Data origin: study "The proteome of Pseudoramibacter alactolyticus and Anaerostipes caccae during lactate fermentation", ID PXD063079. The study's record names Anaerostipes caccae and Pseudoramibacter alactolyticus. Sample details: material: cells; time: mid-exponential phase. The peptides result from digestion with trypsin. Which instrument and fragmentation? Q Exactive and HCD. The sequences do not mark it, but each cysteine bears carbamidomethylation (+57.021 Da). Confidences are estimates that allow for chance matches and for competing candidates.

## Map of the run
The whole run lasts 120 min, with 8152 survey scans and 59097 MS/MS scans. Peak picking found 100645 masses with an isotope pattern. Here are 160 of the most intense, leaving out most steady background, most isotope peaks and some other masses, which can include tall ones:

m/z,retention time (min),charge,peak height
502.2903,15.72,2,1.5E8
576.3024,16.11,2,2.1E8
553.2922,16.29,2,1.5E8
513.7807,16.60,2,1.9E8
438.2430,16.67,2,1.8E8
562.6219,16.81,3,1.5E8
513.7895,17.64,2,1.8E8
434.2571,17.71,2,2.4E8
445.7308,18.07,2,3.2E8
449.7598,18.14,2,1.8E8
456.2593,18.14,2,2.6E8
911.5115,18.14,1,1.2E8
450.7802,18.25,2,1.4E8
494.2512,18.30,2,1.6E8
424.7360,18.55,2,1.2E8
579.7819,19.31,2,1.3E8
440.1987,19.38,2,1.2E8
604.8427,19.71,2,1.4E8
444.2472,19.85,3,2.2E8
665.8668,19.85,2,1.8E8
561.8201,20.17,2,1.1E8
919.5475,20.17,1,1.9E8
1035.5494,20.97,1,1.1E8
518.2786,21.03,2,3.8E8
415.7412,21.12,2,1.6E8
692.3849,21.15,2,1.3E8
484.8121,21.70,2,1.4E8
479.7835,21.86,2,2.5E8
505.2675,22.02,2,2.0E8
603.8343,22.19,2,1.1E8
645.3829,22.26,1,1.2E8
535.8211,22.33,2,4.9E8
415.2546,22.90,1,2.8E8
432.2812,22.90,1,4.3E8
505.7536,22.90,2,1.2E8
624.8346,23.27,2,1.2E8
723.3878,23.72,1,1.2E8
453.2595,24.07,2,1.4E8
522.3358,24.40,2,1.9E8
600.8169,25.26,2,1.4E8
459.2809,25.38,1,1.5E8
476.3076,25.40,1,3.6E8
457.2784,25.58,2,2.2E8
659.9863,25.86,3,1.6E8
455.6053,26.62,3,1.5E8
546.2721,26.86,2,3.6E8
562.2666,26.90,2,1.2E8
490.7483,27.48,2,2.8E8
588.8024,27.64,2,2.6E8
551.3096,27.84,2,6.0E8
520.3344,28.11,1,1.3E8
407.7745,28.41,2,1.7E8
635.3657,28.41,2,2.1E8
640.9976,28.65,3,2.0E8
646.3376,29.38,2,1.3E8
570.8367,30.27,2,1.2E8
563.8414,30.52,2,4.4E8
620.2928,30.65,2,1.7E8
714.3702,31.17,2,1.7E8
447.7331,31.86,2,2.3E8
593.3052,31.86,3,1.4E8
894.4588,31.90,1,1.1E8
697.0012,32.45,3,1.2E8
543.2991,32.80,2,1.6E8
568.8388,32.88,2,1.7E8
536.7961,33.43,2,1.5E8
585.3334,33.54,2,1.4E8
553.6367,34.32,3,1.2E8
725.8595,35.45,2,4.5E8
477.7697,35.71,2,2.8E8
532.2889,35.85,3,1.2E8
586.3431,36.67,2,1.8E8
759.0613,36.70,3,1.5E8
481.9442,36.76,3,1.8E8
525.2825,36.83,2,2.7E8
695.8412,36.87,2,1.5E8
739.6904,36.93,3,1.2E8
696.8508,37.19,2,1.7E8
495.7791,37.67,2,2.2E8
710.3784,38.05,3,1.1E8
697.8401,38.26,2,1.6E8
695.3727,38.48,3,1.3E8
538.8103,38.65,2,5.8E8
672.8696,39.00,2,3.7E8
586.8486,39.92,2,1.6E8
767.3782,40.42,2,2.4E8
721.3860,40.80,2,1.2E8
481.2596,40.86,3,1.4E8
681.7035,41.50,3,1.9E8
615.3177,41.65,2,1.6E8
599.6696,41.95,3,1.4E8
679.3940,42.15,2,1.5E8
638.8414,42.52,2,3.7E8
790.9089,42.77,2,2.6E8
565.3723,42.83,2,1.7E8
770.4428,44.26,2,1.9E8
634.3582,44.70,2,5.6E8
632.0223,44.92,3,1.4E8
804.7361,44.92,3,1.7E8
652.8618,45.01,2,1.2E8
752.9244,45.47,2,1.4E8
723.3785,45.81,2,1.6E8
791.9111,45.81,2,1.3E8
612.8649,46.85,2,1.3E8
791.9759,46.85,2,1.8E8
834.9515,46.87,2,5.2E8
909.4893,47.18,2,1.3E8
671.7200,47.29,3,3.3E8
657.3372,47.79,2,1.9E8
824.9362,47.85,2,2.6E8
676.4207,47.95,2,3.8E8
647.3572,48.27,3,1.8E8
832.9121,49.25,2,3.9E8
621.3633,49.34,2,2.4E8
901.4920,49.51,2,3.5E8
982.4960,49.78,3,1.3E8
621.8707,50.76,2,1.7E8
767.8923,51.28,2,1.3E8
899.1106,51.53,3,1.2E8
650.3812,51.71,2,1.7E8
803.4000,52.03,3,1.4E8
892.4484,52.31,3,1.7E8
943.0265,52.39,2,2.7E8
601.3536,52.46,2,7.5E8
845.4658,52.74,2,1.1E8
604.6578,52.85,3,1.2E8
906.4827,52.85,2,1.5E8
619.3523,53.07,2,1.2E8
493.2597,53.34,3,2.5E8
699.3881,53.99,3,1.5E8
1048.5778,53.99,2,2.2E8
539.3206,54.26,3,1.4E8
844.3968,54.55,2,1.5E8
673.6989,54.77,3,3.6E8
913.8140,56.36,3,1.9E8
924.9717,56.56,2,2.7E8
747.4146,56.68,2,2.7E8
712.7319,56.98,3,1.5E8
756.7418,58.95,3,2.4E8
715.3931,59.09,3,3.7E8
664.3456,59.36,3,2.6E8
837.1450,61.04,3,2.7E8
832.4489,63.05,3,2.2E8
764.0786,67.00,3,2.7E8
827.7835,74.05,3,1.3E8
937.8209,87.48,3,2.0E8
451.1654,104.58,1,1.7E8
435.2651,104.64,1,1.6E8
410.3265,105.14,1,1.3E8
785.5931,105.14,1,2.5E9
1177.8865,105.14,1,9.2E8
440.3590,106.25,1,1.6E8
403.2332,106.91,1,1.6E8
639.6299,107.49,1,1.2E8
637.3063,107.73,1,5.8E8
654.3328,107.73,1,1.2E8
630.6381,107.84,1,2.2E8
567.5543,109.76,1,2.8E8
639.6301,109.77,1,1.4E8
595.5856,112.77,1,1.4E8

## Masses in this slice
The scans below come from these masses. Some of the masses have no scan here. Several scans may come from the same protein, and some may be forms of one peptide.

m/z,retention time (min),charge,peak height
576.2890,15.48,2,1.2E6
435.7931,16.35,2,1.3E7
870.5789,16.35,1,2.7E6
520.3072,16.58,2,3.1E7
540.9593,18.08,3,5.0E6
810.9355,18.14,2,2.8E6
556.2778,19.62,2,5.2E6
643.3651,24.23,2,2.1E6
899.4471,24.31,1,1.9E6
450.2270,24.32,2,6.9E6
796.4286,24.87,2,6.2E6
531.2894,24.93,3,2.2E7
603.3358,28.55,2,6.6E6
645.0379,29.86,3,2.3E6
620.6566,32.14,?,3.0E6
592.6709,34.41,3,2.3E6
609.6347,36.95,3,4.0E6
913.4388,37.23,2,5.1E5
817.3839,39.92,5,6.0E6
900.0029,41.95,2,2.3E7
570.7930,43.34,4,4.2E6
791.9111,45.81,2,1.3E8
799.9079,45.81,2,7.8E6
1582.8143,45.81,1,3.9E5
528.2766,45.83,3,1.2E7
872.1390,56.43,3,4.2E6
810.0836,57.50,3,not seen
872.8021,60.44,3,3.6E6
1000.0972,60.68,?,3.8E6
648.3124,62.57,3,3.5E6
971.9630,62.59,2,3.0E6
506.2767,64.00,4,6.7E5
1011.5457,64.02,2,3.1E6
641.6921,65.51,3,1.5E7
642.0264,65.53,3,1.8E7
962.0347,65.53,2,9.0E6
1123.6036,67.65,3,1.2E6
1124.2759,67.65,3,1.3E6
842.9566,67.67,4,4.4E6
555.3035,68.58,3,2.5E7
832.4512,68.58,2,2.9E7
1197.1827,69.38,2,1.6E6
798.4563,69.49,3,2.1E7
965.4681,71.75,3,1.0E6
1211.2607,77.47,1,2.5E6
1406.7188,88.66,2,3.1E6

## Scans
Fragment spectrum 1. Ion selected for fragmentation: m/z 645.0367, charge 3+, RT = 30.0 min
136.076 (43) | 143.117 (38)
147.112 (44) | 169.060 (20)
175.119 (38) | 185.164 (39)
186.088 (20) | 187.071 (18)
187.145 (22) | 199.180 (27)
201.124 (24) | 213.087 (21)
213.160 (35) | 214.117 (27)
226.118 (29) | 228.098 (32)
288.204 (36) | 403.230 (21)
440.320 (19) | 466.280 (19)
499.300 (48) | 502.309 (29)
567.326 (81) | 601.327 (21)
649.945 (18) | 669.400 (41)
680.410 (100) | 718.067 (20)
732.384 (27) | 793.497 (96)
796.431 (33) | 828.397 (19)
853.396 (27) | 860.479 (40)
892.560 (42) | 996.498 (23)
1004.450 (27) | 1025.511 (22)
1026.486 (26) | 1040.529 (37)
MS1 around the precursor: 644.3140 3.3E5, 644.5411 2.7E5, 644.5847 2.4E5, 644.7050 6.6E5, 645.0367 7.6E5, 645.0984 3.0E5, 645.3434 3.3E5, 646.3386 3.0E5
Suggested sequence: VLKVNDGEGQVLLTYKR at M+1
Confidence: 99%
Annotated peaks:
y1+	175.12
y3+	466.28
y4+	567.33
y5+	680.41
y6+	793.50
y7+	892.56
y14++	796.43
y15++	860.48
b2+	213.16
b4+	440.32
b6+	669.40
b10+	1040.53
y8-NH3++	502.31
a2+	185.16
int(GE-H2O)	169.06
int(GQ)	186.09
int(GE)	187.07
int(VN)	214.12
Imm-Y	136.08

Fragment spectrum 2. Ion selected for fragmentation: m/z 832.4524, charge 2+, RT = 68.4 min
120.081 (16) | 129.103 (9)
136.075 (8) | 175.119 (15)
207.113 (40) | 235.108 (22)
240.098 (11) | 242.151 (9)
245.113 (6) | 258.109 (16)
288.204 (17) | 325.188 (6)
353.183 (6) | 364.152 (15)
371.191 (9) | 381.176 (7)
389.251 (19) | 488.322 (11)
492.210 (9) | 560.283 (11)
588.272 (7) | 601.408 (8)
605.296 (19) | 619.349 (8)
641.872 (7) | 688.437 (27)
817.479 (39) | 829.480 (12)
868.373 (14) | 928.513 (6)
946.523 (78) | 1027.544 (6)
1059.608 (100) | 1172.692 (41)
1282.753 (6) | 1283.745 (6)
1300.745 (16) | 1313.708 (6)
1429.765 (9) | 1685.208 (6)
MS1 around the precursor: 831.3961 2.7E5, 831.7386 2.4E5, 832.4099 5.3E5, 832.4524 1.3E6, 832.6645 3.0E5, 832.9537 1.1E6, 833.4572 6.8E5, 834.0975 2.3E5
Suggested sequence: SFEQLLEESLVTIR
Confidence: 99%
Annotated peaks:
y1+	175.12
y2+	288.20
y3+	389.25
y4+	488.32
y5+	601.41
y6+	688.44
y7+	817.48
y8+	946.52
y9+	1059.61
y10+	1172.69
y11+	1300.75
b2+	235.11
b3+	364.15
b4+	492.21
b5+	605.30
y8-H2O+	928.51
y11-H2O++	641.87
b5-NH3+	588.27
a2+	207.11
int(EQ-H2O)	240.10
int(QL)	242.15
int(EQ)	258.11
int(EQL-H2O)	353.18
int(EQL)	371.19
Imm-F	120.08

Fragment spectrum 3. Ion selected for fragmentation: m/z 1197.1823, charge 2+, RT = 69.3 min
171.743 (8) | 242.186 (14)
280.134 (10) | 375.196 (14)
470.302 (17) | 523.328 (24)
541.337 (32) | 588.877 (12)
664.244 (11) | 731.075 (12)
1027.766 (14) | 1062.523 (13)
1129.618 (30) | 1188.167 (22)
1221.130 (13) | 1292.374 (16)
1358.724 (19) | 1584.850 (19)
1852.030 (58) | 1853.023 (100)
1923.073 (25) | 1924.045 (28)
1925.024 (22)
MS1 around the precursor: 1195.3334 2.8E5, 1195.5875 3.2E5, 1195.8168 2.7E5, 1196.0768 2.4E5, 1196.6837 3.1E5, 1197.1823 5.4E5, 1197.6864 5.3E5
Suggested sequence: EVLKAPVAQVLDGGLSVIIDEAR at M+1
Confidence: 60%
Annotated peaks:
y3+	375.20
y11+	1129.62
y15+	1584.85
y18+	1852.03
y19+	1923.07
b4+	470.30
b5+	541.34
b5-H2O+	523.33
parent-NH3++	1188.17
int(LK)	242.19
y18+ isotope	1853.02

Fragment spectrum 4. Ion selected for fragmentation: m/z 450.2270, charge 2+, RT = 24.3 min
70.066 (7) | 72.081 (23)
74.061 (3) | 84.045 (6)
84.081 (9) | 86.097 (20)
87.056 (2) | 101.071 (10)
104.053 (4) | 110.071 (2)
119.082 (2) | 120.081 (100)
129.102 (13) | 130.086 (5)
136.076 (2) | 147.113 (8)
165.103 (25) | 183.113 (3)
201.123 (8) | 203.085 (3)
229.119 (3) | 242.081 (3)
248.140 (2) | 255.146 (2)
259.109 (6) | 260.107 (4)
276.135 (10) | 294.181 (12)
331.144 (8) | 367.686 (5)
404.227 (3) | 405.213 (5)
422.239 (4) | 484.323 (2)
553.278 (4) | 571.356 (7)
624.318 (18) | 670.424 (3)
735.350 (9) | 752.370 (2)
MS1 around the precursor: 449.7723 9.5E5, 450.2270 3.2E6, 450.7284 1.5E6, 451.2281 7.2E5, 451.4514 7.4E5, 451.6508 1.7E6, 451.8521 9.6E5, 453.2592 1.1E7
Suggested sequence: FQAMQFK
Confidence: 99%
Annotated peaks:
y1+	147.11
y2+	294.18
y3+	422.24
y4+	553.28
y5+	624.32
y6+	752.37
b2+	276.14
y1-H2O+	129.10
y1-NH3+	130.09
y3-H2O+	404.23
y3-NH3+	405.21
y6-NH3+	735.35
b2-NH3+	259.11
a2+	248.14
int(AM)	203.09
int(MQ)	260.11
int(QAM)	331.14
Imm-Q-NH3	84.05
Imm-K-NH3	84.08
Imm-Q	101.07
Imm-M	104.05
Imm-F	120.08

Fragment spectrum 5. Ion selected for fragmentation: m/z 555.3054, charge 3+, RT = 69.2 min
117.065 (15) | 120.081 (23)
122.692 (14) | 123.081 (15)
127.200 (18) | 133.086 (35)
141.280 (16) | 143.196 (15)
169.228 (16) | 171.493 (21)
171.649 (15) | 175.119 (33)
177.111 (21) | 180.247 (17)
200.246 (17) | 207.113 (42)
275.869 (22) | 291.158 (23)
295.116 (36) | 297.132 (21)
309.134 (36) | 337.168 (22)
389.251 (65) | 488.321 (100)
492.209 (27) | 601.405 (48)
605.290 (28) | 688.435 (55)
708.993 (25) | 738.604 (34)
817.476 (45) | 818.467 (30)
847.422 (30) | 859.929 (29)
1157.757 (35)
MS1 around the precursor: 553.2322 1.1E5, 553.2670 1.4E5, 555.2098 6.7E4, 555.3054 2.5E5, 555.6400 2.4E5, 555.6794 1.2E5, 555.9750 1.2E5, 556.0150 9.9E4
Same neutral mass as scan 2, at another charge. Recurring here: that scan's b4+, b5+, y1+, y3+, y4+, y5+, y6+ and y7+.
Suggested sequence: SFEQLLEESLVTIR
Confidence: 99%
Annotated peaks:
y1+	175.12
y3+	389.25
y4+	488.32
y5+	601.41
y6+	688.44
y7+	817.48
b4+	492.21
b5+	605.29
b7+	847.42
a2+	207.11
Imm-F	120.08

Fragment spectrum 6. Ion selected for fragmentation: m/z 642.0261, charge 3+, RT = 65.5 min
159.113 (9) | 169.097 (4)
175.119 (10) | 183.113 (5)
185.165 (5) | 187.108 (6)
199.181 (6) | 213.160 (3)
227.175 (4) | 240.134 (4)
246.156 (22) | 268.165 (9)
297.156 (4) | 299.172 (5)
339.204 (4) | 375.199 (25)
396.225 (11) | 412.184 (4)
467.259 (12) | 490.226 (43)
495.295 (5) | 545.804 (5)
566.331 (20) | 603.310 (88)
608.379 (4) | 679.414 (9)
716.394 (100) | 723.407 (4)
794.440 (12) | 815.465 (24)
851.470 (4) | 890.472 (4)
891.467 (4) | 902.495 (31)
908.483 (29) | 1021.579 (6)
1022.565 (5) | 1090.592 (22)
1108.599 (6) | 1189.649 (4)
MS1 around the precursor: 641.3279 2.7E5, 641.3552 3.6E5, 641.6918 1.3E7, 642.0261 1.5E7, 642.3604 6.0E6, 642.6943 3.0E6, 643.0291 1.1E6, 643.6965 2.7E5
Suggested sequence: APVAQVLDGGLSVIIDEAR at M+1
Confidence: 99%
Annotated peaks:
y1+	175.12
y2+	246.16
y3+	375.20
y4+	490.23
y5+	603.31
y6+	716.39
y7+	815.47
y8+	902.50
b2+	169.10
b3+	268.17
b4+	339.20
b5+	467.26
b6+	566.33
b7+	679.41
b8+	794.44
b9+	851.47
b10+	908.48
b12+	1108.60
b10-H2O+	890.47
b12-H2O+	1090.59
b13-H2O+	1189.65
int(SV-CO)	159.11
int(VL-CO)	185.17
int(SV)	187.11
int(II-CO)	199.18
int(VL)	213.16
int(II)	227.18
int(VAQ)	299.17
int(PVAQ)	396.23
int(PVAQV)	495.30
int(PVAQVL)	608.38

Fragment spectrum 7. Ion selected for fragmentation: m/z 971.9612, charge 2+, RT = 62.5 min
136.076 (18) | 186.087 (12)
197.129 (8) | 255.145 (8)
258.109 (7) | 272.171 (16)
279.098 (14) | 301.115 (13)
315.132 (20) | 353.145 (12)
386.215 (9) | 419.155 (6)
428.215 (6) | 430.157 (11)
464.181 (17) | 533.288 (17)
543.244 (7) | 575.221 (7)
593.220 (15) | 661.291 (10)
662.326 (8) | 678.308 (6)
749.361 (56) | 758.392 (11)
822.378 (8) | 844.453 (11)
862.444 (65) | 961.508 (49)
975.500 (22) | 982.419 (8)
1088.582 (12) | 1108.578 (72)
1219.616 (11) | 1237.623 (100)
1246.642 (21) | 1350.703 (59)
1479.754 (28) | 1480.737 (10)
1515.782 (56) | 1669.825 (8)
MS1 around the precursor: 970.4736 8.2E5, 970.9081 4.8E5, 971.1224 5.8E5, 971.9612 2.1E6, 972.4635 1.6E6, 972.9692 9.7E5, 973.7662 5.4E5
Suggested sequence: YDGQEIEFVISEFNPR
Confidence: 99%
Annotated peaks:
y2+	272.17
y3+	386.22
y4+	533.29
y5+	662.33
y6+	749.36
y7+	862.44
y8+	961.51
y9+	1108.58
y10+	1237.62
y11+	1350.70
y12+	1479.75
b2+	279.10
b4+	464.18
b5+	593.22
b8+	982.42
y2-NH3+	255.15
y10-H2O+	1219.62
int(GQ)	186.09
int(QE)	258.11
int(DGQ)	301.12
int(GQE)	315.13
int(GQEI)	428.22
int(DGQE)	430.16
Imm-Y	136.08

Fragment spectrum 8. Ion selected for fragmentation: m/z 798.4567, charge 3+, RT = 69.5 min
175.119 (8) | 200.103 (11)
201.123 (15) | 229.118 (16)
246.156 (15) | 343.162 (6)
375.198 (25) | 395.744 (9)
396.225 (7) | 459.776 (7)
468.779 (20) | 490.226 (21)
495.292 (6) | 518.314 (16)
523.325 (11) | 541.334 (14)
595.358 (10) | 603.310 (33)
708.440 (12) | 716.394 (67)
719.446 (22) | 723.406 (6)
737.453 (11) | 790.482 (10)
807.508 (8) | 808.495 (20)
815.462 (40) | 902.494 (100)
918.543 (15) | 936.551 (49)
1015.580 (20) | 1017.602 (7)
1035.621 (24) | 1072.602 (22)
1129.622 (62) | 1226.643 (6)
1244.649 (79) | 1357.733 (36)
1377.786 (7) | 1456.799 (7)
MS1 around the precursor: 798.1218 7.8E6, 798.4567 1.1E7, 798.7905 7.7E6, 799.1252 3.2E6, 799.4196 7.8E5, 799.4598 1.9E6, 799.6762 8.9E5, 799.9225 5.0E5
Suggested sequence: EVLKAPVAQVLDGGLSVIIDEAR at M+1
Confidence: 99%
Annotated peaks:
y1+	175.12
y2+	246.16
y3+	375.20
y4+	490.23
y5+	603.31
y6+	716.39
y7+	815.46
y8+	902.49
y9+	1015.58
y10+	1072.60
y11+	1129.62
y12+	1244.65
y13+	1357.73
y14+	1456.80
b2+	229.12
b5+	541.33
b7+	737.45
b8+	808.50
b9+	936.55
b9++	468.78
b10+	1035.62
b10++	518.31
b14+	1377.79
y12-H2O+	1226.64
b5-H2O+	523.33
b7-H2O+	719.45
b8-H2O+	790.48
b8-H2O++	395.74
b9-H2O+	918.54
b9-H2O++	459.78
b10-H2O+	1017.60
a2+	201.12
int(AQ)	200.10
int(LDGG)	343.16
int(PVAQ)	396.23
int(PVAQV)	495.29

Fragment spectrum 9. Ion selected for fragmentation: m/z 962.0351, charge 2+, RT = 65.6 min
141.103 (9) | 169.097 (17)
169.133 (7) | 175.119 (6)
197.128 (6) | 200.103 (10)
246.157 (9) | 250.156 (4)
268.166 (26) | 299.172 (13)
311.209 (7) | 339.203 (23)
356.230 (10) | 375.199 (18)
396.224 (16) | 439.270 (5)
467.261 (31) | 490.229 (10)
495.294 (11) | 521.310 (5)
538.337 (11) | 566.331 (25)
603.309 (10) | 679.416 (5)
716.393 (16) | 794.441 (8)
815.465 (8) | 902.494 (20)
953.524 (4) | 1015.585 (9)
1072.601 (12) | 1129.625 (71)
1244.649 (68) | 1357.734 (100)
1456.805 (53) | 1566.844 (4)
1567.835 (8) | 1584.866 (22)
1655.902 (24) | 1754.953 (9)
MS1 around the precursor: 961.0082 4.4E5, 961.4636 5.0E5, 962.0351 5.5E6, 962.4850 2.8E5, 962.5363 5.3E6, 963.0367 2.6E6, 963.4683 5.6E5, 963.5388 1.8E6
Suggested sequence: APVAQVLDGGLSVIIDEAR
Confidence: 99%
Annotated peaks:
y1+	175.12
y2+	246.16
y3+	375.20
y4+	490.23
y5+	603.31
y6+	716.39
y7+	815.47
y8+	902.49
y9+	1015.59
y10+	1072.60
y11+	1129.63
y12+	1244.65
y13+	1357.73
y14+	1456.81
y15+	1584.87
y16+	1655.90
y17+	1754.95
b2+	169.10
b3+	268.17
b4+	339.20
b5+	467.26
b6+	566.33
b7+	679.42
b8+	794.44
y15-H2O+	1566.84
y15-NH3+	1567.84
b3-H2O+	250.16
a2+	141.10
a4+	311.21
a5+	439.27
a6+	538.34
parent-NH3++	953.52
int(PV-CO)	169.13
int(PV)	197.13
int(AQ)	200.10
int(VAQ)	299.17
int(PVAQ)	396.22
int(PVAQV)	495.29

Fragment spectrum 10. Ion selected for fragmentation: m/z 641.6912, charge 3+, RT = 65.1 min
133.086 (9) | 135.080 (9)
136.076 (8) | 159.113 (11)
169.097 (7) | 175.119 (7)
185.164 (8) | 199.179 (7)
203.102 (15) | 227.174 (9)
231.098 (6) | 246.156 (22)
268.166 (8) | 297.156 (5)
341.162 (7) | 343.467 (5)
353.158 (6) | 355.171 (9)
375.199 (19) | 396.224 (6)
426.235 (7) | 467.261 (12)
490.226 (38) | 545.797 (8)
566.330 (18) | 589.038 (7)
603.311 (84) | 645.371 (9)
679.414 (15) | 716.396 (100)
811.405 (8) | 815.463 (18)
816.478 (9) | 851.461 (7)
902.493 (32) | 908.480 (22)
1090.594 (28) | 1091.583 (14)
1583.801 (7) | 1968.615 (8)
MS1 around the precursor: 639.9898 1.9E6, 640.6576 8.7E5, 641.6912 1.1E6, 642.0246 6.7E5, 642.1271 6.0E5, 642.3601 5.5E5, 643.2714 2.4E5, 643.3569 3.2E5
Same neutral mass as scan 9, at another charge. Recurring here: that scan's y1+, y2+, y3+, y4+, y5+, y6+, y7+ and y8+.
Suggested sequence: APVAQVLDGGLSVIIDEAR
Confidence: 98%
Annotated peaks:
y1+	175.12
y2+	246.16
y3+	375.20
y4+	490.23
y5+	603.31
y6+	716.40
y7+	815.46
y8+	902.49
b2+	169.10
b3+	268.17
b5+	467.26
b6+	566.33
b7+	679.41
b9+	851.46
b10+	908.48
b12-H2O+	1090.59
b12-NH3+	1091.58
int(II-CO)	199.18
int(II)	227.17
int(PVAQ)	396.22

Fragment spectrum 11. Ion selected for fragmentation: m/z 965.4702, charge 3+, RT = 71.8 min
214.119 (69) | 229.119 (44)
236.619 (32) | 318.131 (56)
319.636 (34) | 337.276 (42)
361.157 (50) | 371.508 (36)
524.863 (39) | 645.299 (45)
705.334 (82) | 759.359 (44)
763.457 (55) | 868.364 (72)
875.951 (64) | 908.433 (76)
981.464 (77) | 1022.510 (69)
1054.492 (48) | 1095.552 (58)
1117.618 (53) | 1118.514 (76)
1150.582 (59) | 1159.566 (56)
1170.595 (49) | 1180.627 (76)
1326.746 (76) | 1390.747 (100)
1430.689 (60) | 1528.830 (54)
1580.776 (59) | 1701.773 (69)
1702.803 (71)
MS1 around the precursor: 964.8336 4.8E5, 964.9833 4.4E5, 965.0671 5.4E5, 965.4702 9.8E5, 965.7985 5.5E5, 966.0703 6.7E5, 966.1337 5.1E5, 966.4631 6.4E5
Suggested sequence: NVTDFGAFIDLGGADGLLHISEM[Oxidation]SWGR
Confidence: 90%
Annotated peaks:
y7+	868.36
y8+	981.46
y9+	1118.51
y16+	1701.77
y20++	1095.55
y22++	1159.57
b2+	214.12
b7+	705.33
y5-NH3++	318.13
y22-H2O++	1150.58

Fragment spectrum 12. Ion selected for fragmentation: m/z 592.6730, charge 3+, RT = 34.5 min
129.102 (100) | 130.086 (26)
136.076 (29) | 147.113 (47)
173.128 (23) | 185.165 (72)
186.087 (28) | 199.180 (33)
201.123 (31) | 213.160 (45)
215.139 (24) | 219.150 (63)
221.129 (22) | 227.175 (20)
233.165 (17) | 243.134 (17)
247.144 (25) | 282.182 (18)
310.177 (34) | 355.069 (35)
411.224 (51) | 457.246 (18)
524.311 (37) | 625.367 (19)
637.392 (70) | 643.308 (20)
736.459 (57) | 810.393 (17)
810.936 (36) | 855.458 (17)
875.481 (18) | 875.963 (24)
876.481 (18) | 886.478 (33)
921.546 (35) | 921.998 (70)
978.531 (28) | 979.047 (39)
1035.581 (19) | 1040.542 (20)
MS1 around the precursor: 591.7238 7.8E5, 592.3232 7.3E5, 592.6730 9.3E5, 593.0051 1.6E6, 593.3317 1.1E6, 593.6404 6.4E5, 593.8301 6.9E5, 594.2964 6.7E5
Suggested sequence: VLKVNDGEGQVLLTYK
Confidence: 90%
Annotated peaks:
y1+	147.11
y2+	310.18
y3+	411.22
y4+	524.31
y5+	637.39
y6+	736.46
y8+	921.55
b2+	213.16
b8+	855.46
b10+	1040.54
y1-H2O+	129.10
y1-NH3+	130.09
a2+	185.17
Imm-Y	136.08

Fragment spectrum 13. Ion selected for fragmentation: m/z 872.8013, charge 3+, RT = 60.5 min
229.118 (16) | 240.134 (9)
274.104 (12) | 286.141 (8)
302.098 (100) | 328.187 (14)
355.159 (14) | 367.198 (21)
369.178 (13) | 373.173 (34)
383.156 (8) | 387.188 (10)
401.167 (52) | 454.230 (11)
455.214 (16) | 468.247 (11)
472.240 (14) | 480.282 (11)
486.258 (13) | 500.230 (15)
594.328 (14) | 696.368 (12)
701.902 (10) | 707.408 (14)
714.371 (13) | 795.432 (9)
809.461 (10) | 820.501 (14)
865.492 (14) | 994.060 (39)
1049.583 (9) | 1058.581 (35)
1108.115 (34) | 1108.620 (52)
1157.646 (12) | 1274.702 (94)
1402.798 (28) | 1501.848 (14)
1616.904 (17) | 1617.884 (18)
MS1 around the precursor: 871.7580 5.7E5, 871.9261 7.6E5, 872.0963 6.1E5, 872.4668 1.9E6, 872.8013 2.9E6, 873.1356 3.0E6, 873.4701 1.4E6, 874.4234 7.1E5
Suggested sequence: N[Deamidated]GEVVEGTVIDVKPDEIILNIGYK at M+1
Confidence: 90%
Annotated peaks:
y3+	367.20
y4+	480.28
y5+	594.33
y6+	707.41
y7+	820.50
y11+	1274.70
y12+	1402.80
y12++	701.90
y14+	1616.90
y15++	865.49
y18++	994.06
y19++	1058.58
y20++	1108.12
y21++	1157.65
b3+	302.10
b4+	401.17
b5+	500.23
y19-H2O++	1049.58
b4-H2O+	383.16
a3+	274.10
a4+	373.17
a5+	472.24
int(EV)	229.12
int(GEV)	286.14
int(EVV)	328.19
int(VEGT)	387.19
int(PDEI)	455.21
y20++ isotope	1108.62

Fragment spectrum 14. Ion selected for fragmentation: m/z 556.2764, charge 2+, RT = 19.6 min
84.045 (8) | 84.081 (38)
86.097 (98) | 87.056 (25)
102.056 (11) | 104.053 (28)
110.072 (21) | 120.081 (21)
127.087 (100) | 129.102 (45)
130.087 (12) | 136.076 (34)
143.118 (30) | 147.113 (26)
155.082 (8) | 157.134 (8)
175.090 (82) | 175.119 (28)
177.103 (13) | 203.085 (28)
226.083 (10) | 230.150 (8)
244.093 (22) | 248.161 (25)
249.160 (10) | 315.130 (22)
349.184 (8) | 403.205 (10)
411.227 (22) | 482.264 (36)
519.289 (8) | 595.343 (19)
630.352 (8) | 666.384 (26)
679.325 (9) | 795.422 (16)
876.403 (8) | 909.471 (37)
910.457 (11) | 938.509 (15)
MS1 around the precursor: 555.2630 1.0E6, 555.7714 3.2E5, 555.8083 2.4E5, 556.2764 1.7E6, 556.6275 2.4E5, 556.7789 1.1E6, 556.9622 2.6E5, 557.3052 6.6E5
Suggested sequence: AMNEAIAYTK
Confidence: 99%
Annotated peaks:
y1+	147.11
y2+	248.16
y3+	411.23
y4+	482.26
y5+	595.34
y6+	666.38
y7+	795.42
y8+	909.47
b2+	203.09
y1-H2O+	129.10
y1-NH3+	130.09
y2-H2O+	230.15
a2+	175.09
int(NE-H2O)	226.08
int(NE)	244.09
int(NEA)	315.13
Imm-E-H2O	84.05
Imm-K-NH3	84.08
Imm-L/I	86.10
Imm-N	87.06
Imm-E	102.06
Imm-M	104.05
Imm-Y	136.08

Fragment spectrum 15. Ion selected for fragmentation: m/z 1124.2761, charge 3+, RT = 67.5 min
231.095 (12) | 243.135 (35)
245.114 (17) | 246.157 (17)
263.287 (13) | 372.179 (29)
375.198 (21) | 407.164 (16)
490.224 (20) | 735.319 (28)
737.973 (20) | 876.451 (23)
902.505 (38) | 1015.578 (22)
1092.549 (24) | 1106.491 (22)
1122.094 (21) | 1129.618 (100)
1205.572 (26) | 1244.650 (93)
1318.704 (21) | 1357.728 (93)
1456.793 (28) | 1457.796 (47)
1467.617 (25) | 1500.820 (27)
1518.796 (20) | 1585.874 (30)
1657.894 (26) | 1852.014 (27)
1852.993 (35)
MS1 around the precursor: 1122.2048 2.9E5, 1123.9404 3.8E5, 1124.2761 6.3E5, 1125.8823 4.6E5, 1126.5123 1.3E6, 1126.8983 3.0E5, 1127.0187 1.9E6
Suggested sequence: LEEAYENKEVLKAPVAQVLDGGLSVIIDEAR at M+2
Confidence: 98%
Annotated peaks:
y2+	246.16
y3+	375.20
y4+	490.22
y8+	902.51
y9+	1015.58
y11+	1129.62
y12+	1244.65
y13+	1357.73
y14+	1456.79
y18+	1852.01
b2+	243.14
b3+	372.18
b6+	735.32
b9+	1106.49
b10+	1205.57
b25-NH3++	1318.70
y14+ isotope	1457.80

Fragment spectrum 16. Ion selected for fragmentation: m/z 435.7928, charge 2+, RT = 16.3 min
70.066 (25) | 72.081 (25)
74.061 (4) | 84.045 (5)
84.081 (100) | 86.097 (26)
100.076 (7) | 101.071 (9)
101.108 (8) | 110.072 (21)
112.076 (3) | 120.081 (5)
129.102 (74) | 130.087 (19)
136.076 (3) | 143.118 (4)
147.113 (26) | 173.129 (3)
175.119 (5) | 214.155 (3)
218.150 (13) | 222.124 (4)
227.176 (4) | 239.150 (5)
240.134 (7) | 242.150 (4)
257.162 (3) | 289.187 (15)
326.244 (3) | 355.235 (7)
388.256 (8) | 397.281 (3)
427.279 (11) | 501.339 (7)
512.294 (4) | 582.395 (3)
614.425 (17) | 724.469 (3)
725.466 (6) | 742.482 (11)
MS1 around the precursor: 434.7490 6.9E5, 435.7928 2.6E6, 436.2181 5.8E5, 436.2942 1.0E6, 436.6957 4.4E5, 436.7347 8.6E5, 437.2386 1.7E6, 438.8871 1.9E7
Suggested sequence: KQLLVAAK
Confidence: 99%
Annotated peaks:
y1+	147.11
y2+	218.15
y3+	289.19
y4+	388.26
y5+	501.34
y6+	614.43
y7+	742.48
b2+	257.16
b5+	582.40
b7+	724.47
y1-H2O+	129.10
y1-NH3+	130.09
b2-H2O+	239.15
b2-NH3+	240.13
a1+	101.11
parent-NH3++	427.28
int(QL-CO)	214.16
int(LL)	227.18
int(QL)	242.15
int(LLV)	326.24
int(QLL)	355.24
int(LLVA)	397.28
Imm-V	72.08
Imm-Q-NH3	84.05
Imm-K-NH3	84.08
Imm-L/I	86.10
Imm-Q	101.07

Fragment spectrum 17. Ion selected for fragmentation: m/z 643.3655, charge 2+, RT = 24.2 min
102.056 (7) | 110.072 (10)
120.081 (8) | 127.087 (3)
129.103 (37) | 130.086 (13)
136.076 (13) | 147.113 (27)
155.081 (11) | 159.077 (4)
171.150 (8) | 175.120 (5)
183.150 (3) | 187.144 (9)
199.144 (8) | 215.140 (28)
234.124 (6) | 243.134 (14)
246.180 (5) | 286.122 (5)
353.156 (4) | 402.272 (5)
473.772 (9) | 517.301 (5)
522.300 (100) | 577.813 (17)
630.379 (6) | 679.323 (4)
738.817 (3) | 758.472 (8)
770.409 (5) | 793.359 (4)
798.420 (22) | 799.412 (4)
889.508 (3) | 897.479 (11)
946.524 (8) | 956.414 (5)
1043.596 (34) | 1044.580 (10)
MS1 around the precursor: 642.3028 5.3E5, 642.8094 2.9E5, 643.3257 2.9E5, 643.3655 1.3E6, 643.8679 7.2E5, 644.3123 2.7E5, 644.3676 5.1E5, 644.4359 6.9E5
Suggested sequence: IEPGMKIDGVVK
Confidence: 99%
Annotated peaks:
y1+	147.11
y2+	246.18
y4+	402.27
y5+	517.30
y6+	630.38
y7+	758.47
y8+	889.51
y9+	946.52
y9++	473.77
y10+	1043.60
y10++	522.30
b2+	243.13
y1-H2O+	129.10
y1-NH3+	130.09
y11-H2O++	577.81
a2+	215.14
int(PG-CO)	127.09
int(PG)	155.08
int(VV-CO)	171.15
int(VV)	199.14
int(PGM)	286.12
Imm-E	102.06

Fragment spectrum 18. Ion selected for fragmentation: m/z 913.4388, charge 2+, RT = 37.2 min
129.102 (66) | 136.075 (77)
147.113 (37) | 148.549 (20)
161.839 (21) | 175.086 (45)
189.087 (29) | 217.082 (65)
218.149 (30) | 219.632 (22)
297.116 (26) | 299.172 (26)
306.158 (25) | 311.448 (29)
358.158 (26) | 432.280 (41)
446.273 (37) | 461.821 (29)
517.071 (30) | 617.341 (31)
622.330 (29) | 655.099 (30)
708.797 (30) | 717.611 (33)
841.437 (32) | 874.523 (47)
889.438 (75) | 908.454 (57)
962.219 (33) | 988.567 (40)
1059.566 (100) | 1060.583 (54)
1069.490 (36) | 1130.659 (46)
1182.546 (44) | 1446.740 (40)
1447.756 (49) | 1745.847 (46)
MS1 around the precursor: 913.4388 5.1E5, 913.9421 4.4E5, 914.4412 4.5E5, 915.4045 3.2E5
Suggested sequence: SEYSNDAANLDLTTIAK
Confidence: 90%
Annotated peaks:
y1+	147.11
y2+	218.15
y4+	432.28
y8+	874.52
y9+	988.57
y14+	1446.74
b2+	217.08
y1-H2O+	129.10
a2+	189.09
int(ANL)	299.17
Imm-Y	136.08

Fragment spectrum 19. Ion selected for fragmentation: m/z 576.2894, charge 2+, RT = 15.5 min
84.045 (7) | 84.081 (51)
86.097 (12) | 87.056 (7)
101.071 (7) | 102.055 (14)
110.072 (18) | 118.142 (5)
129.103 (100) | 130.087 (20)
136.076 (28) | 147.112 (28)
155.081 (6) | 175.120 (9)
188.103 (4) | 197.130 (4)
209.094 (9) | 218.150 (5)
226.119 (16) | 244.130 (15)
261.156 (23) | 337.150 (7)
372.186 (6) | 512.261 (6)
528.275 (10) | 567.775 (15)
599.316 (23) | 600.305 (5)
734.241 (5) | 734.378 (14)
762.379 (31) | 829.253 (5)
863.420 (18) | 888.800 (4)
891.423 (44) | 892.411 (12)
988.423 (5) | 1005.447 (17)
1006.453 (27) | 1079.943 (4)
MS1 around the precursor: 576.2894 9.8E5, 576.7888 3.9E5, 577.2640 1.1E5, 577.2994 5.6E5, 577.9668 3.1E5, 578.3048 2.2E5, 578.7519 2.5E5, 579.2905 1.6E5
Suggested sequence: RLEEAYENK
Confidence: 99%
Annotated peaks:
y1+	147.11
y2+	261.16
b4+	528.28
b5+	599.32
b6+	762.38
b7+	891.42
y1-H2O+	129.10
y1-NH3+	130.09
y2-NH3+	244.13
y3-H2O+	372.19
parent-NH3++	567.78
Imm-E-H2O	84.05
Imm-K-NH3	84.08
Imm-L/I	86.10
Imm-N	87.06
Imm-E	102.06
Imm-Y	136.08

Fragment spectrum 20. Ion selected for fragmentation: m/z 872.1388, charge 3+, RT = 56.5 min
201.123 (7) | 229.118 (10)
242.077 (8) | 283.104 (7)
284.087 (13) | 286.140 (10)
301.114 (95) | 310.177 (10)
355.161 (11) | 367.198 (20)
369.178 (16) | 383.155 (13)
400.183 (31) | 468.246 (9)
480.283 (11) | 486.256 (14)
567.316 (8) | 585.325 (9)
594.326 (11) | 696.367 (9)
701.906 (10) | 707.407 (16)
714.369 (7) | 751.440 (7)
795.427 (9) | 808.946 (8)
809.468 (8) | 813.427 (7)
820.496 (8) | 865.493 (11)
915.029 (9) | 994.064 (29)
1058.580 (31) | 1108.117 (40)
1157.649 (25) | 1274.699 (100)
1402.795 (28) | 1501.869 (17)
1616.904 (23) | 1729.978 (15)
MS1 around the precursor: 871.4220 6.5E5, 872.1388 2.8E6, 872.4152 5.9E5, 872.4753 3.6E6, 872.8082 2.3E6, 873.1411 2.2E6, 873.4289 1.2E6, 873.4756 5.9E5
Suggested sequence: NGEVVEGTVIDVKPDEIILNIGYK
Confidence: 99%
Annotated peaks:
y2+	310.18
y3+	367.20
y4+	480.28
y5+	594.33
y6+	707.41
y7+	820.50
y11+	1274.70
y12+	1402.80
y12++	701.91
y13+	1501.87
y13++	751.44
y14+	1616.90
y14++	808.95
y15+	1729.98
y15++	865.49
y16++	915.03
y18++	994.06
y19++	1058.58
y20++	1108.12
y21++	1157.65
b3+	301.11
b4+	400.18
b3-H2O+	283.10
b3-NH3+	284.09
b4-NH3+	383.16
int(TV)	201.12
int(EV)	229.12
int(GEV)	286.14

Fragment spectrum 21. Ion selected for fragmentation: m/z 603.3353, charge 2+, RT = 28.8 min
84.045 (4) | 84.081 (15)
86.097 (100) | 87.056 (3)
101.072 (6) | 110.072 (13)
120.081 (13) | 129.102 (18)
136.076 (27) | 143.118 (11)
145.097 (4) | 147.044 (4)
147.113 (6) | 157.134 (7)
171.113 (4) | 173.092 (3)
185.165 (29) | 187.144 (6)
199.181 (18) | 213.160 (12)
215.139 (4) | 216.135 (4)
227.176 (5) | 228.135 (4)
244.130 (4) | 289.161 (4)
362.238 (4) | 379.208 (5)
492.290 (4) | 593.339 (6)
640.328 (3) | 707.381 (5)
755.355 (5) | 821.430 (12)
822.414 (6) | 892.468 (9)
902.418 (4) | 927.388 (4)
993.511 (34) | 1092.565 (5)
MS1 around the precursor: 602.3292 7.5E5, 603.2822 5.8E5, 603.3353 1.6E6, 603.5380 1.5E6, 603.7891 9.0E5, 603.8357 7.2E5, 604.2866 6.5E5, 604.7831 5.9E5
Suggested sequence: IVTANNTIGRF
Confidence: 99%
Annotated peaks:
y3+	379.21
y4+	492.29
y5+	593.34
y6+	707.38
y7+	821.43
y8+	892.47
y9+	993.51
y10+	1092.57
b2+	213.16
a2+	185.17
int(IG-CO)	143.12
int(TA-CO)	145.10
int(IG)	171.11
int(TA)	173.09
int(TI-CO)	187.14
int(TI)	215.14
Imm-L/I	86.10
Imm-N	87.06
Imm-F	120.08

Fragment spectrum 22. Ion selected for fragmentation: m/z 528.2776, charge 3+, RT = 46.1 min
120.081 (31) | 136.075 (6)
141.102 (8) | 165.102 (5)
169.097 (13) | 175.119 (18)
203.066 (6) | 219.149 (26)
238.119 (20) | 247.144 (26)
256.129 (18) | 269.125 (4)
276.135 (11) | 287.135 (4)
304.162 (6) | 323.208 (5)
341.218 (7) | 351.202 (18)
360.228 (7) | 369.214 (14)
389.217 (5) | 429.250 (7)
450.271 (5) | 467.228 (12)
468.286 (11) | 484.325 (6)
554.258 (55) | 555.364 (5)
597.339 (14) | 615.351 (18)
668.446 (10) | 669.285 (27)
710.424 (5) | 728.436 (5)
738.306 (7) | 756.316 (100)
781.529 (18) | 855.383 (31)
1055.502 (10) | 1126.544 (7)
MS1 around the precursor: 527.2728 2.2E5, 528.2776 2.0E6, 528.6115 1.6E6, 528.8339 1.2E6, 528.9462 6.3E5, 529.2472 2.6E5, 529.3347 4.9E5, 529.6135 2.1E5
Suggested sequence: VFIPASLVSDSYER
Confidence: 99%
Annotated peaks:
y1+	175.12
y2+	304.16
y3+	467.23
y4+	554.26
y5+	669.29
y6+	756.32
y7+	855.38
y9+	1055.50
y10+	1126.54
b2+	247.14
b3+	360.23
b6+	615.35
b7+	728.44
y2-NH3+	287.14
y6-H2O+	738.31
b6-H2O+	597.34
b7-H2O+	710.42
a2+	219.15
int(PA-CO)	141.10
int(PA)	169.10
int(SD)	203.07
int(PAS-H2O)	238.12
int(PAS)	256.13
int(IPAS)	369.21
int(FIPA)	429.25
int(PASLV)	468.29
Imm-F	120.08
Imm-Y	136.08

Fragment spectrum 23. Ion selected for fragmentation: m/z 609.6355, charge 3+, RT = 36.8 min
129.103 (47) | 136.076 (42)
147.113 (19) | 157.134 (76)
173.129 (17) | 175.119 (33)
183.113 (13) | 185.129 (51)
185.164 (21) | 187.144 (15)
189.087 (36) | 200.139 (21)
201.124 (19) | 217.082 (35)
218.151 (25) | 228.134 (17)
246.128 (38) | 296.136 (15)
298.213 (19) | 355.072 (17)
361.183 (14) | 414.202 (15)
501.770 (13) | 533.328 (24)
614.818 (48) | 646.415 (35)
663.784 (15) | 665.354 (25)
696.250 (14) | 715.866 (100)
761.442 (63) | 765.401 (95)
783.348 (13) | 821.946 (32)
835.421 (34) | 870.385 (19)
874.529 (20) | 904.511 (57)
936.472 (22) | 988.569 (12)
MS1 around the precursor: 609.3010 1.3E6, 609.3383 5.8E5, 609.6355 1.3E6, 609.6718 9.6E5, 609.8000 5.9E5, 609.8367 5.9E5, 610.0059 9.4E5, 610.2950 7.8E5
Suggested sequence: SEYSNDAANLDLTTIAK at M+1
Confidence: 99%
Annotated peaks:
y1+	147.11
y2+	218.15
y5+	533.33
y6+	646.42
y7+	761.44
y8+	874.53
y9+	988.57
b2+	217.08
b6+	696.25
y1-H2O+	129.10
y2-H2O+	200.14
y2-NH3+	201.12
a2+	189.09
int(ANLD)	414.20
Imm-Y	136.08

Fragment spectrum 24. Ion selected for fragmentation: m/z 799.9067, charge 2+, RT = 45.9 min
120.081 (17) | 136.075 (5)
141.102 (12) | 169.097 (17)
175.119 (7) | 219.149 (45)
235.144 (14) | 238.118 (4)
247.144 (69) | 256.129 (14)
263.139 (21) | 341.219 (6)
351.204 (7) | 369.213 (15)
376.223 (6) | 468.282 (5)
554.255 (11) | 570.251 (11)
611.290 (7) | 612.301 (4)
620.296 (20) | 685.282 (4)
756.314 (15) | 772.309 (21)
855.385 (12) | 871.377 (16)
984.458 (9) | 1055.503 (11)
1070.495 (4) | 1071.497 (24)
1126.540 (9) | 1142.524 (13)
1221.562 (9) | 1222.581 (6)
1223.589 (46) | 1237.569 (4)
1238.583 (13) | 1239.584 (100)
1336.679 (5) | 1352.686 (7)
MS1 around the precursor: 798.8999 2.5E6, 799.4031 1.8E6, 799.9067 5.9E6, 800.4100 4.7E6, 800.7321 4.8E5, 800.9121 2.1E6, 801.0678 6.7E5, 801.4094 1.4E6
Suggested sequence: none found

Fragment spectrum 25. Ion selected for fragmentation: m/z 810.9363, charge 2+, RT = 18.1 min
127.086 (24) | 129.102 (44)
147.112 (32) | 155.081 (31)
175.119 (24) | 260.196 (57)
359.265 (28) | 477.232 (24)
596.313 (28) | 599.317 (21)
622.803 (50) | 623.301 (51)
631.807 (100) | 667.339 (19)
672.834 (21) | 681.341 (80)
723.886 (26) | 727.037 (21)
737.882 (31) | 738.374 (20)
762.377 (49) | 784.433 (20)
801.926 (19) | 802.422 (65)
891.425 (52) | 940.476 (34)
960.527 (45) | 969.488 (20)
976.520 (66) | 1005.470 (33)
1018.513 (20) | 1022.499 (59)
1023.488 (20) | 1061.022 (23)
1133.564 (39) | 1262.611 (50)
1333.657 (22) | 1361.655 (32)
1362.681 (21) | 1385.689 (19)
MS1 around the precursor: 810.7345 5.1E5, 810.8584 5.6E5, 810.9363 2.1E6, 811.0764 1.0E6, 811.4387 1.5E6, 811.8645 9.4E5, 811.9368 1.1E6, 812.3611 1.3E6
Relative to scan 19, this peptide measures about 469.29 Da heavier. Shared peaks include that scan's b5+, b6+, b7+ and y1+.
Suggested sequence: RLEEAYENKEVLK
Confidence: 99%
Annotated peaks:
y1+	147.11
y2+	260.20
y3+	359.27
b5+	599.32
b6+	762.38
b7+	891.43
b8+	1005.47
b9+	1133.56
b10+	1262.61
b10++	631.81
b11+	1361.66
b11++	681.34
b12++	737.88
y1-H2O+	129.10
y11-H2O+	1333.66
y11-H2O++	667.34
y12-H2O++	723.89
b10-H2O++	622.80
b10-NH3++	623.30
b11-NH3++	672.83
parent-H2O++	801.93
parent-NH3++	802.42

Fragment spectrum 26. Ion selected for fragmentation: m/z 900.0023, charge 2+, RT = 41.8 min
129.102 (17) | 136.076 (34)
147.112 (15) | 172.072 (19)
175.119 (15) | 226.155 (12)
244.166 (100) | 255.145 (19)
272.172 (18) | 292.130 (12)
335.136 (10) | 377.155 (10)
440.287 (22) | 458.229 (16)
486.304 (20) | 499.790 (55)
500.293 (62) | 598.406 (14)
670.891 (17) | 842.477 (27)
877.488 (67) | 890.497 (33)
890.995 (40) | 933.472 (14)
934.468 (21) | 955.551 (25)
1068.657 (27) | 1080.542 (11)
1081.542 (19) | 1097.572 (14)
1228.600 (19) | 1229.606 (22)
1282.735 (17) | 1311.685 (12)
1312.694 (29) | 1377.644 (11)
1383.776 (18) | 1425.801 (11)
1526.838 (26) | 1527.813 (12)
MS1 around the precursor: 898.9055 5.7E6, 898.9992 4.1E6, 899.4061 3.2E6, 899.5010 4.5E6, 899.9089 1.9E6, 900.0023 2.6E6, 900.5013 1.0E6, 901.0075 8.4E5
Suggested sequence: LSNTTDVILEDVRVPK
Confidence: 99%
Annotated peaks:
y1+	147.11
y2+	244.17
y5+	598.41
y7+	842.48
y8+	955.55
y9+	1068.66
y11+	1282.74
y12+	1383.78
y1-H2O+	129.10
y2-H2O+	226.16
parent-H2O++	891.00

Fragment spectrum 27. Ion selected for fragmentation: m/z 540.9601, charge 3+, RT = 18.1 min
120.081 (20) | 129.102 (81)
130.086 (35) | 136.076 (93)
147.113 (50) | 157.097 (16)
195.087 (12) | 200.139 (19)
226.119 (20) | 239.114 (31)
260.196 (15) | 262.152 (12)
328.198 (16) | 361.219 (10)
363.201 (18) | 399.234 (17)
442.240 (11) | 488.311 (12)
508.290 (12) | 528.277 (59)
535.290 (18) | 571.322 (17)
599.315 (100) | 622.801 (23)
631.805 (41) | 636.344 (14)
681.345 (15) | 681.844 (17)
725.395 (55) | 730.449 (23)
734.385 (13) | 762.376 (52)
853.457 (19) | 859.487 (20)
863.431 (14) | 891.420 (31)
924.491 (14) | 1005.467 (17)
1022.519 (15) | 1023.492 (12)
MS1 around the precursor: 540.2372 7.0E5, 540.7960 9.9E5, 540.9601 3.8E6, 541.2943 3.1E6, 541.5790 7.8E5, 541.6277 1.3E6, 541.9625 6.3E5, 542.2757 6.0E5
The same neutral mass as scan 25, in a different charge state and at about the same time. The peaks in common include scan 25's b5+, b6+, b7+, b8+, b10++, b11++, y1+ and y2+.
Suggested sequence: RLEEAYENKEVLK
Confidence: 99%
Annotated peaks:
y1+	147.11
y2+	260.20
y4+	488.31
y6+	730.45
y7+	859.49
b3+	399.23
b4+	528.28
b5+	599.32
b6+	762.38
b7+	891.42
b8+	1005.47
b10++	631.81
b11++	681.35
y1-H2O+	129.10
y1-NH3+	130.09
b10-H2O++	622.80
a5+	571.32
a6+	734.39
a7+	863.43
Imm-Y	136.08
b11++ isotope	681.84

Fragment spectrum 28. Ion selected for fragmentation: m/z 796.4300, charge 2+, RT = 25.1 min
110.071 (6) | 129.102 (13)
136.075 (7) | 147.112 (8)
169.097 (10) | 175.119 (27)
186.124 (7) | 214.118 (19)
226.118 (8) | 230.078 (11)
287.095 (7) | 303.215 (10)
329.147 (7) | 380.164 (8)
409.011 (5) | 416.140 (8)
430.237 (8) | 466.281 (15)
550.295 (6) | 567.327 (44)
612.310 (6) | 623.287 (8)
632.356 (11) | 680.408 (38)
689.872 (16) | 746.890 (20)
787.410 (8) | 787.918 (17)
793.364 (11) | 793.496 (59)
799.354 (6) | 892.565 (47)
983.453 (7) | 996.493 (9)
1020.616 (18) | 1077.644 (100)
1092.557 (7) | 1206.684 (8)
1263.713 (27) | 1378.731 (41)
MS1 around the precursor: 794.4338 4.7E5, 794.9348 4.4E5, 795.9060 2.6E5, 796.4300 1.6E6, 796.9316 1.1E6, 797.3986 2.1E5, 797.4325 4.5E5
Suggested sequence: VNDGEGQVLLTYKR
Confidence: 99%
Annotated peaks:
y1+	175.12
y2+	303.22
y3+	466.28
y4+	567.33
y5+	680.41
y6+	793.50
y7+	892.57
y8+	1020.62
y9+	1077.64
y10+	1206.68
y11+	1263.71
y11++	632.36
y12+	1378.73
y12++	689.87
y13++	746.89
b2+	214.12
b3+	329.15
b8+	799.35
y4-NH3+	550.30
a2+	186.12
parent-H2O++	787.41
parent-NH3++	787.92
int(ND)	230.08
int(NDGE)	416.14
Imm-Y	136.08

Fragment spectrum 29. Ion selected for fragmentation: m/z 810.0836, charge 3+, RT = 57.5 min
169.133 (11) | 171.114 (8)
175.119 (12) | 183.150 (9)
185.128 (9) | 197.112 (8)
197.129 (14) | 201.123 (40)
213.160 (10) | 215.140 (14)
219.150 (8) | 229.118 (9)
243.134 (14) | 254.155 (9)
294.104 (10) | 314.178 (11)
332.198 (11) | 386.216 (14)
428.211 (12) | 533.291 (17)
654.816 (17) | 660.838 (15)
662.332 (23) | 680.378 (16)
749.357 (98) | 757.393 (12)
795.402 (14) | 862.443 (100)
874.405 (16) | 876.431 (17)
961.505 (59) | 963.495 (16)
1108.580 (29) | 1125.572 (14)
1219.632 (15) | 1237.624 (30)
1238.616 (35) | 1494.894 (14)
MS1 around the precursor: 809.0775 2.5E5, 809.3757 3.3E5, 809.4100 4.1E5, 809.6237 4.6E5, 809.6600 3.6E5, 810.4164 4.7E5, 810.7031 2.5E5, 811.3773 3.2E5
Suggested sequence: DLKKYDGQEIEFVISEFNPR at M+1
Confidence: 98%
Annotated peaks:
y1+	175.12
y3+	386.22
y4+	533.29
y5+	662.33
y6+	749.36
y7+	862.44
y8+	961.51
y9+	1108.58
y10+	1237.62
b2+	229.12
y13-H2O++	795.40
a2+	201.12
int(VI)	213.16
int(EI-CO)	215.14
int(EI)	243.13

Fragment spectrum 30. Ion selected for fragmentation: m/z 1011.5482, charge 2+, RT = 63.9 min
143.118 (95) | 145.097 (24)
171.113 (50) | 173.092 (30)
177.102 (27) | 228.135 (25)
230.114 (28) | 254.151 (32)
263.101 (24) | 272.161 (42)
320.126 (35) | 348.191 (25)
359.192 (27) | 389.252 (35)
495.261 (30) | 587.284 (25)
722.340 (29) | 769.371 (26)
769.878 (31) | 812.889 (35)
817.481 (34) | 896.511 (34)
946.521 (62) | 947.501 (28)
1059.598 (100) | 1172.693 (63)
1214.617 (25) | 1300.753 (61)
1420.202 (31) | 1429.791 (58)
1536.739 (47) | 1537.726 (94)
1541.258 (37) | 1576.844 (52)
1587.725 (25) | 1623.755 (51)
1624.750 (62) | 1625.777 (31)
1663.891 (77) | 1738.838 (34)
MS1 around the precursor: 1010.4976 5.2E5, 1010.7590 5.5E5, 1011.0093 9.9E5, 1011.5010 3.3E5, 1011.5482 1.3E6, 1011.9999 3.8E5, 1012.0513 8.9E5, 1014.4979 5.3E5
Compared with scan 2, this peptide measures about 358.19 Da heavier. Shared peaks include that scan's y3+, y7+, y8+, y9+, y10+ and y11+. Moved by the same mass: that scan's b3+ to 722.34 (b6+ here).
Suggested sequence: TEKSFEQLLEESLVTIR
Confidence: 99%
Annotated peaks:
y3+	389.25
y7+	817.48
y8+	946.52
y9+	1059.60
y10+	1172.69
y11+	1300.75
y12+	1429.79
y13+	1576.84
y14+	1663.89
y15++	896.51
b3+	359.19
b6+	722.34

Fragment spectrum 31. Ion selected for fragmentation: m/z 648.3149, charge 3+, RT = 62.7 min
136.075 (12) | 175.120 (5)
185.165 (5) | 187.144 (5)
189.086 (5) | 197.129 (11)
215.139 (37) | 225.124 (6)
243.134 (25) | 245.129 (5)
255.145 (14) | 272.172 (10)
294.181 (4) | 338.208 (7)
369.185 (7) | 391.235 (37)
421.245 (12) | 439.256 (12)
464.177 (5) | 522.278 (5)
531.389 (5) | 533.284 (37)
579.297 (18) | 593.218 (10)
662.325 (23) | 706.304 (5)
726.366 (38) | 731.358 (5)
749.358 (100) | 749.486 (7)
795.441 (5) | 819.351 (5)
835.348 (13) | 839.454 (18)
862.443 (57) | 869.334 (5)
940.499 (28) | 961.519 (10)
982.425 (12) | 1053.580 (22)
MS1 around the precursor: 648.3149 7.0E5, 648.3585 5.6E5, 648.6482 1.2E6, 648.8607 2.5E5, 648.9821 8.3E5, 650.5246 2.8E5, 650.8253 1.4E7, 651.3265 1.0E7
Same neutral mass as scan 7, at another charge and at about the same time. The peaks in common include scan 7's b5+, b8+, y2+, y4+, y5+, y6+, y7+ and y8+.
Suggested sequence: YDGQEIEFVISEFNPR
Confidence: 99%
Annotated peaks:
y1+	175.12
y2+	272.17
y4+	533.28
y5+	662.33
y6+	749.36
y7+	862.44
y8+	961.52
b4+	464.18
b5+	593.22
b6+	706.30
b7+	835.35
b8+	982.43
y2-NH3+	255.15
y3-NH3+	369.19
Imm-Y	136.08
Probably co-isolated: ELLTLFGMPFK [z=2] - b2+ 243.13, y2+ 294.18, y3+ 391.24, y4+ 522.28, y5+ 579.30, y6+ 726.37, y7+ 839.45, y8+ 940.50, y9+ 1053.58

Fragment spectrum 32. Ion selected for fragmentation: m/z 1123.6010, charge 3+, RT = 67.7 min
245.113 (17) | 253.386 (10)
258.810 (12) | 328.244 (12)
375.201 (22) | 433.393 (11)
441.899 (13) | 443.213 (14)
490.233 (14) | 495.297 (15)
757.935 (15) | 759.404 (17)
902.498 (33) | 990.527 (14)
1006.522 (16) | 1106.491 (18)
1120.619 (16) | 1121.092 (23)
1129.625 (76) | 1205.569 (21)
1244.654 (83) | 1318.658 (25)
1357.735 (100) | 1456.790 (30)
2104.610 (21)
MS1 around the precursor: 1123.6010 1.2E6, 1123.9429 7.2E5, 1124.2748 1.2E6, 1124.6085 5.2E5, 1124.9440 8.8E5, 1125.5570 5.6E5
Relative to scan 9, this peptide measures about 1445.73 Da heavier. Shared peaks include that scan's y3+, y4+, y8+, y11+, y12+, y13+ and y14+.
Suggested sequence: LEEAYENKEVLKAPVAQVLDGGLSVIIDEAR
Confidence: 90%
Annotated peaks:
y3+	375.20
y4+	490.23
y8+	902.50
y11+	1129.63
y12+	1244.65
y13+	1357.74
y14+	1456.79
b4+	443.21
b9+	1106.49
b10+	1205.57
b11+	1318.66
b13++	759.40
b18++	1006.52
int(PVAQV)	495.30

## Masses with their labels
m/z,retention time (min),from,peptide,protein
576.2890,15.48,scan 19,RLEEAYENK,ispH
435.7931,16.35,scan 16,KQLLVAAK,ispH
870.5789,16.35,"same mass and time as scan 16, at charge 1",KQLLVAAK,ispH
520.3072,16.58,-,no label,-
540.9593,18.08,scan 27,RLEEAYENKEVLK,ispH
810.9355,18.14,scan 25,RLEEAYENKEVLK,ispH
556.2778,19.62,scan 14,AMNEAIAYTK,"Acyl-CoA dehydrogenase, C-terminal domain protein (E6MHP3)"
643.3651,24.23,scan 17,IEPGMKIDGVVK,ispH
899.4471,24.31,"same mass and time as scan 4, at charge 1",FQAMQFK,"Acyl-CoA dehydrogenase, C-terminal domain protein (E6MHP3)"
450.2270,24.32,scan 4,FQAMQFK,"Acyl-CoA dehydrogenase, C-terminal domain protein (E6MHP3)"
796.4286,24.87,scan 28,VNDGEGQVLLTYKR,ispH
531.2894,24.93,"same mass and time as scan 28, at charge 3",VNDGEGQVLLTYKR,ispH
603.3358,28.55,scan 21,IVTANNTIGRF,"Acyl-CoA dehydrogenase, C-terminal domain protein (E6MHP3)"
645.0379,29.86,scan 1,VLKVNDGEGQVLLTYKR at M+1,ispH
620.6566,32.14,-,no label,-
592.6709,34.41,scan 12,VLKVNDGEGQVLLTYK,ispH
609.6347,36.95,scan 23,SEYSNDAANLDLTTIAK at M+1,ispH
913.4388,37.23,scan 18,SEYSNDAANLDLTTIAK,ispH
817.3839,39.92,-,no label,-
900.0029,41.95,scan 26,LSNTTDVILEDVRVPK,"Acyl-CoA dehydrogenase, C-terminal domain protein (E6MHP3)"
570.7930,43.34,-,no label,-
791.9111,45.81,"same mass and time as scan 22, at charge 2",VFIPASLVSDSYER,ispH
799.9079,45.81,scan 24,no label,-
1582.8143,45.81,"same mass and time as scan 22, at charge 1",VFIPASLVSDSYER,ispH
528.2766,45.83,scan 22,VFIPASLVSDSYER,ispH
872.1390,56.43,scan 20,NGEVVEGTVIDVKPDEIILNIGYK,ispH
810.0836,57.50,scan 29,DLKKYDGQEIEFVISEFNPR at M+1,ispH
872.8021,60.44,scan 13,N[Deamidated]GEVVEGTVIDVKPDEIILNIGYK at M+1,ispH
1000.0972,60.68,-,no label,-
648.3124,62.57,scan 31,YDGQEIEFVISEFNPR,ispH
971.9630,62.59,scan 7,YDGQEIEFVISEFNPR,ispH
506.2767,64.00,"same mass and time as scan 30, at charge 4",TEKSFEQLLEESLVTIR,ispH
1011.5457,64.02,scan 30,TEKSFEQLLEESLVTIR,ispH
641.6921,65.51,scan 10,APVAQVLDGGLSVIIDEAR,ispH
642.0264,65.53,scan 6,APVAQVLDGGLSVIIDEAR at M+1,ispH
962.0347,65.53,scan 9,APVAQVLDGGLSVIIDEAR,ispH
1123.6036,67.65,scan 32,LEEAYENKEVLKAPVAQVLDGGLSVIIDEAR,ispH
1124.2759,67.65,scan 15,LEEAYENKEVLKAPVAQVLDGGLSVIIDEAR at M+2,ispH
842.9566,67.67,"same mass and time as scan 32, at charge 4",LEEAYENKEVLKAPVAQVLDGGLSVIIDEAR,ispH
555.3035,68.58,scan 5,SFEQLLEESLVTIR,ispH
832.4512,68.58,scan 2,SFEQLLEESLVTIR,ispH
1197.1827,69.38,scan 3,EVLKAPVAQVLDGGLSVIIDEAR at M+1 (uncertain),"ispH, if the peptide is right"
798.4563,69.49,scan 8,EVLKAPVAQVLDGGLSVIIDEAR at M+1,ispH
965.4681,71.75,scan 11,NVTDFGAFIDLGGADGLLHISEM[Oxidation]SWGR,ispH
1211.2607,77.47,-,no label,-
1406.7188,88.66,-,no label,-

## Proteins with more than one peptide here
- Scans 1, 2, 5, 6, 7, 8, 9, 10, 11, 12, 13, 15, 16, 17, 18, 19, 20, 22, 23, 25, 27, 28, 29, 30, 31 and 32: 18 peptides of 4-hydroxy-3-methylbut-2-enyl diphosphate reductase (ispH, B0MJ43, Anaerostipes caccae). These scans cover residues 277-317, 325-341, 350-366, 375-440, 449-456 and 467-505 of its 633 residues. Scan 3 may belong here too.
- Scans 4, 14, 21 and 26: 4 peptides of Acyl-CoA dehydrogenase, C-terminal domain protein (HMP0721_1528, E6MHP3, Pseudoramibacter alactolyticus). These scans cover residues 205-220, 256-265, 277-283 and 370-380 of its 380 residues.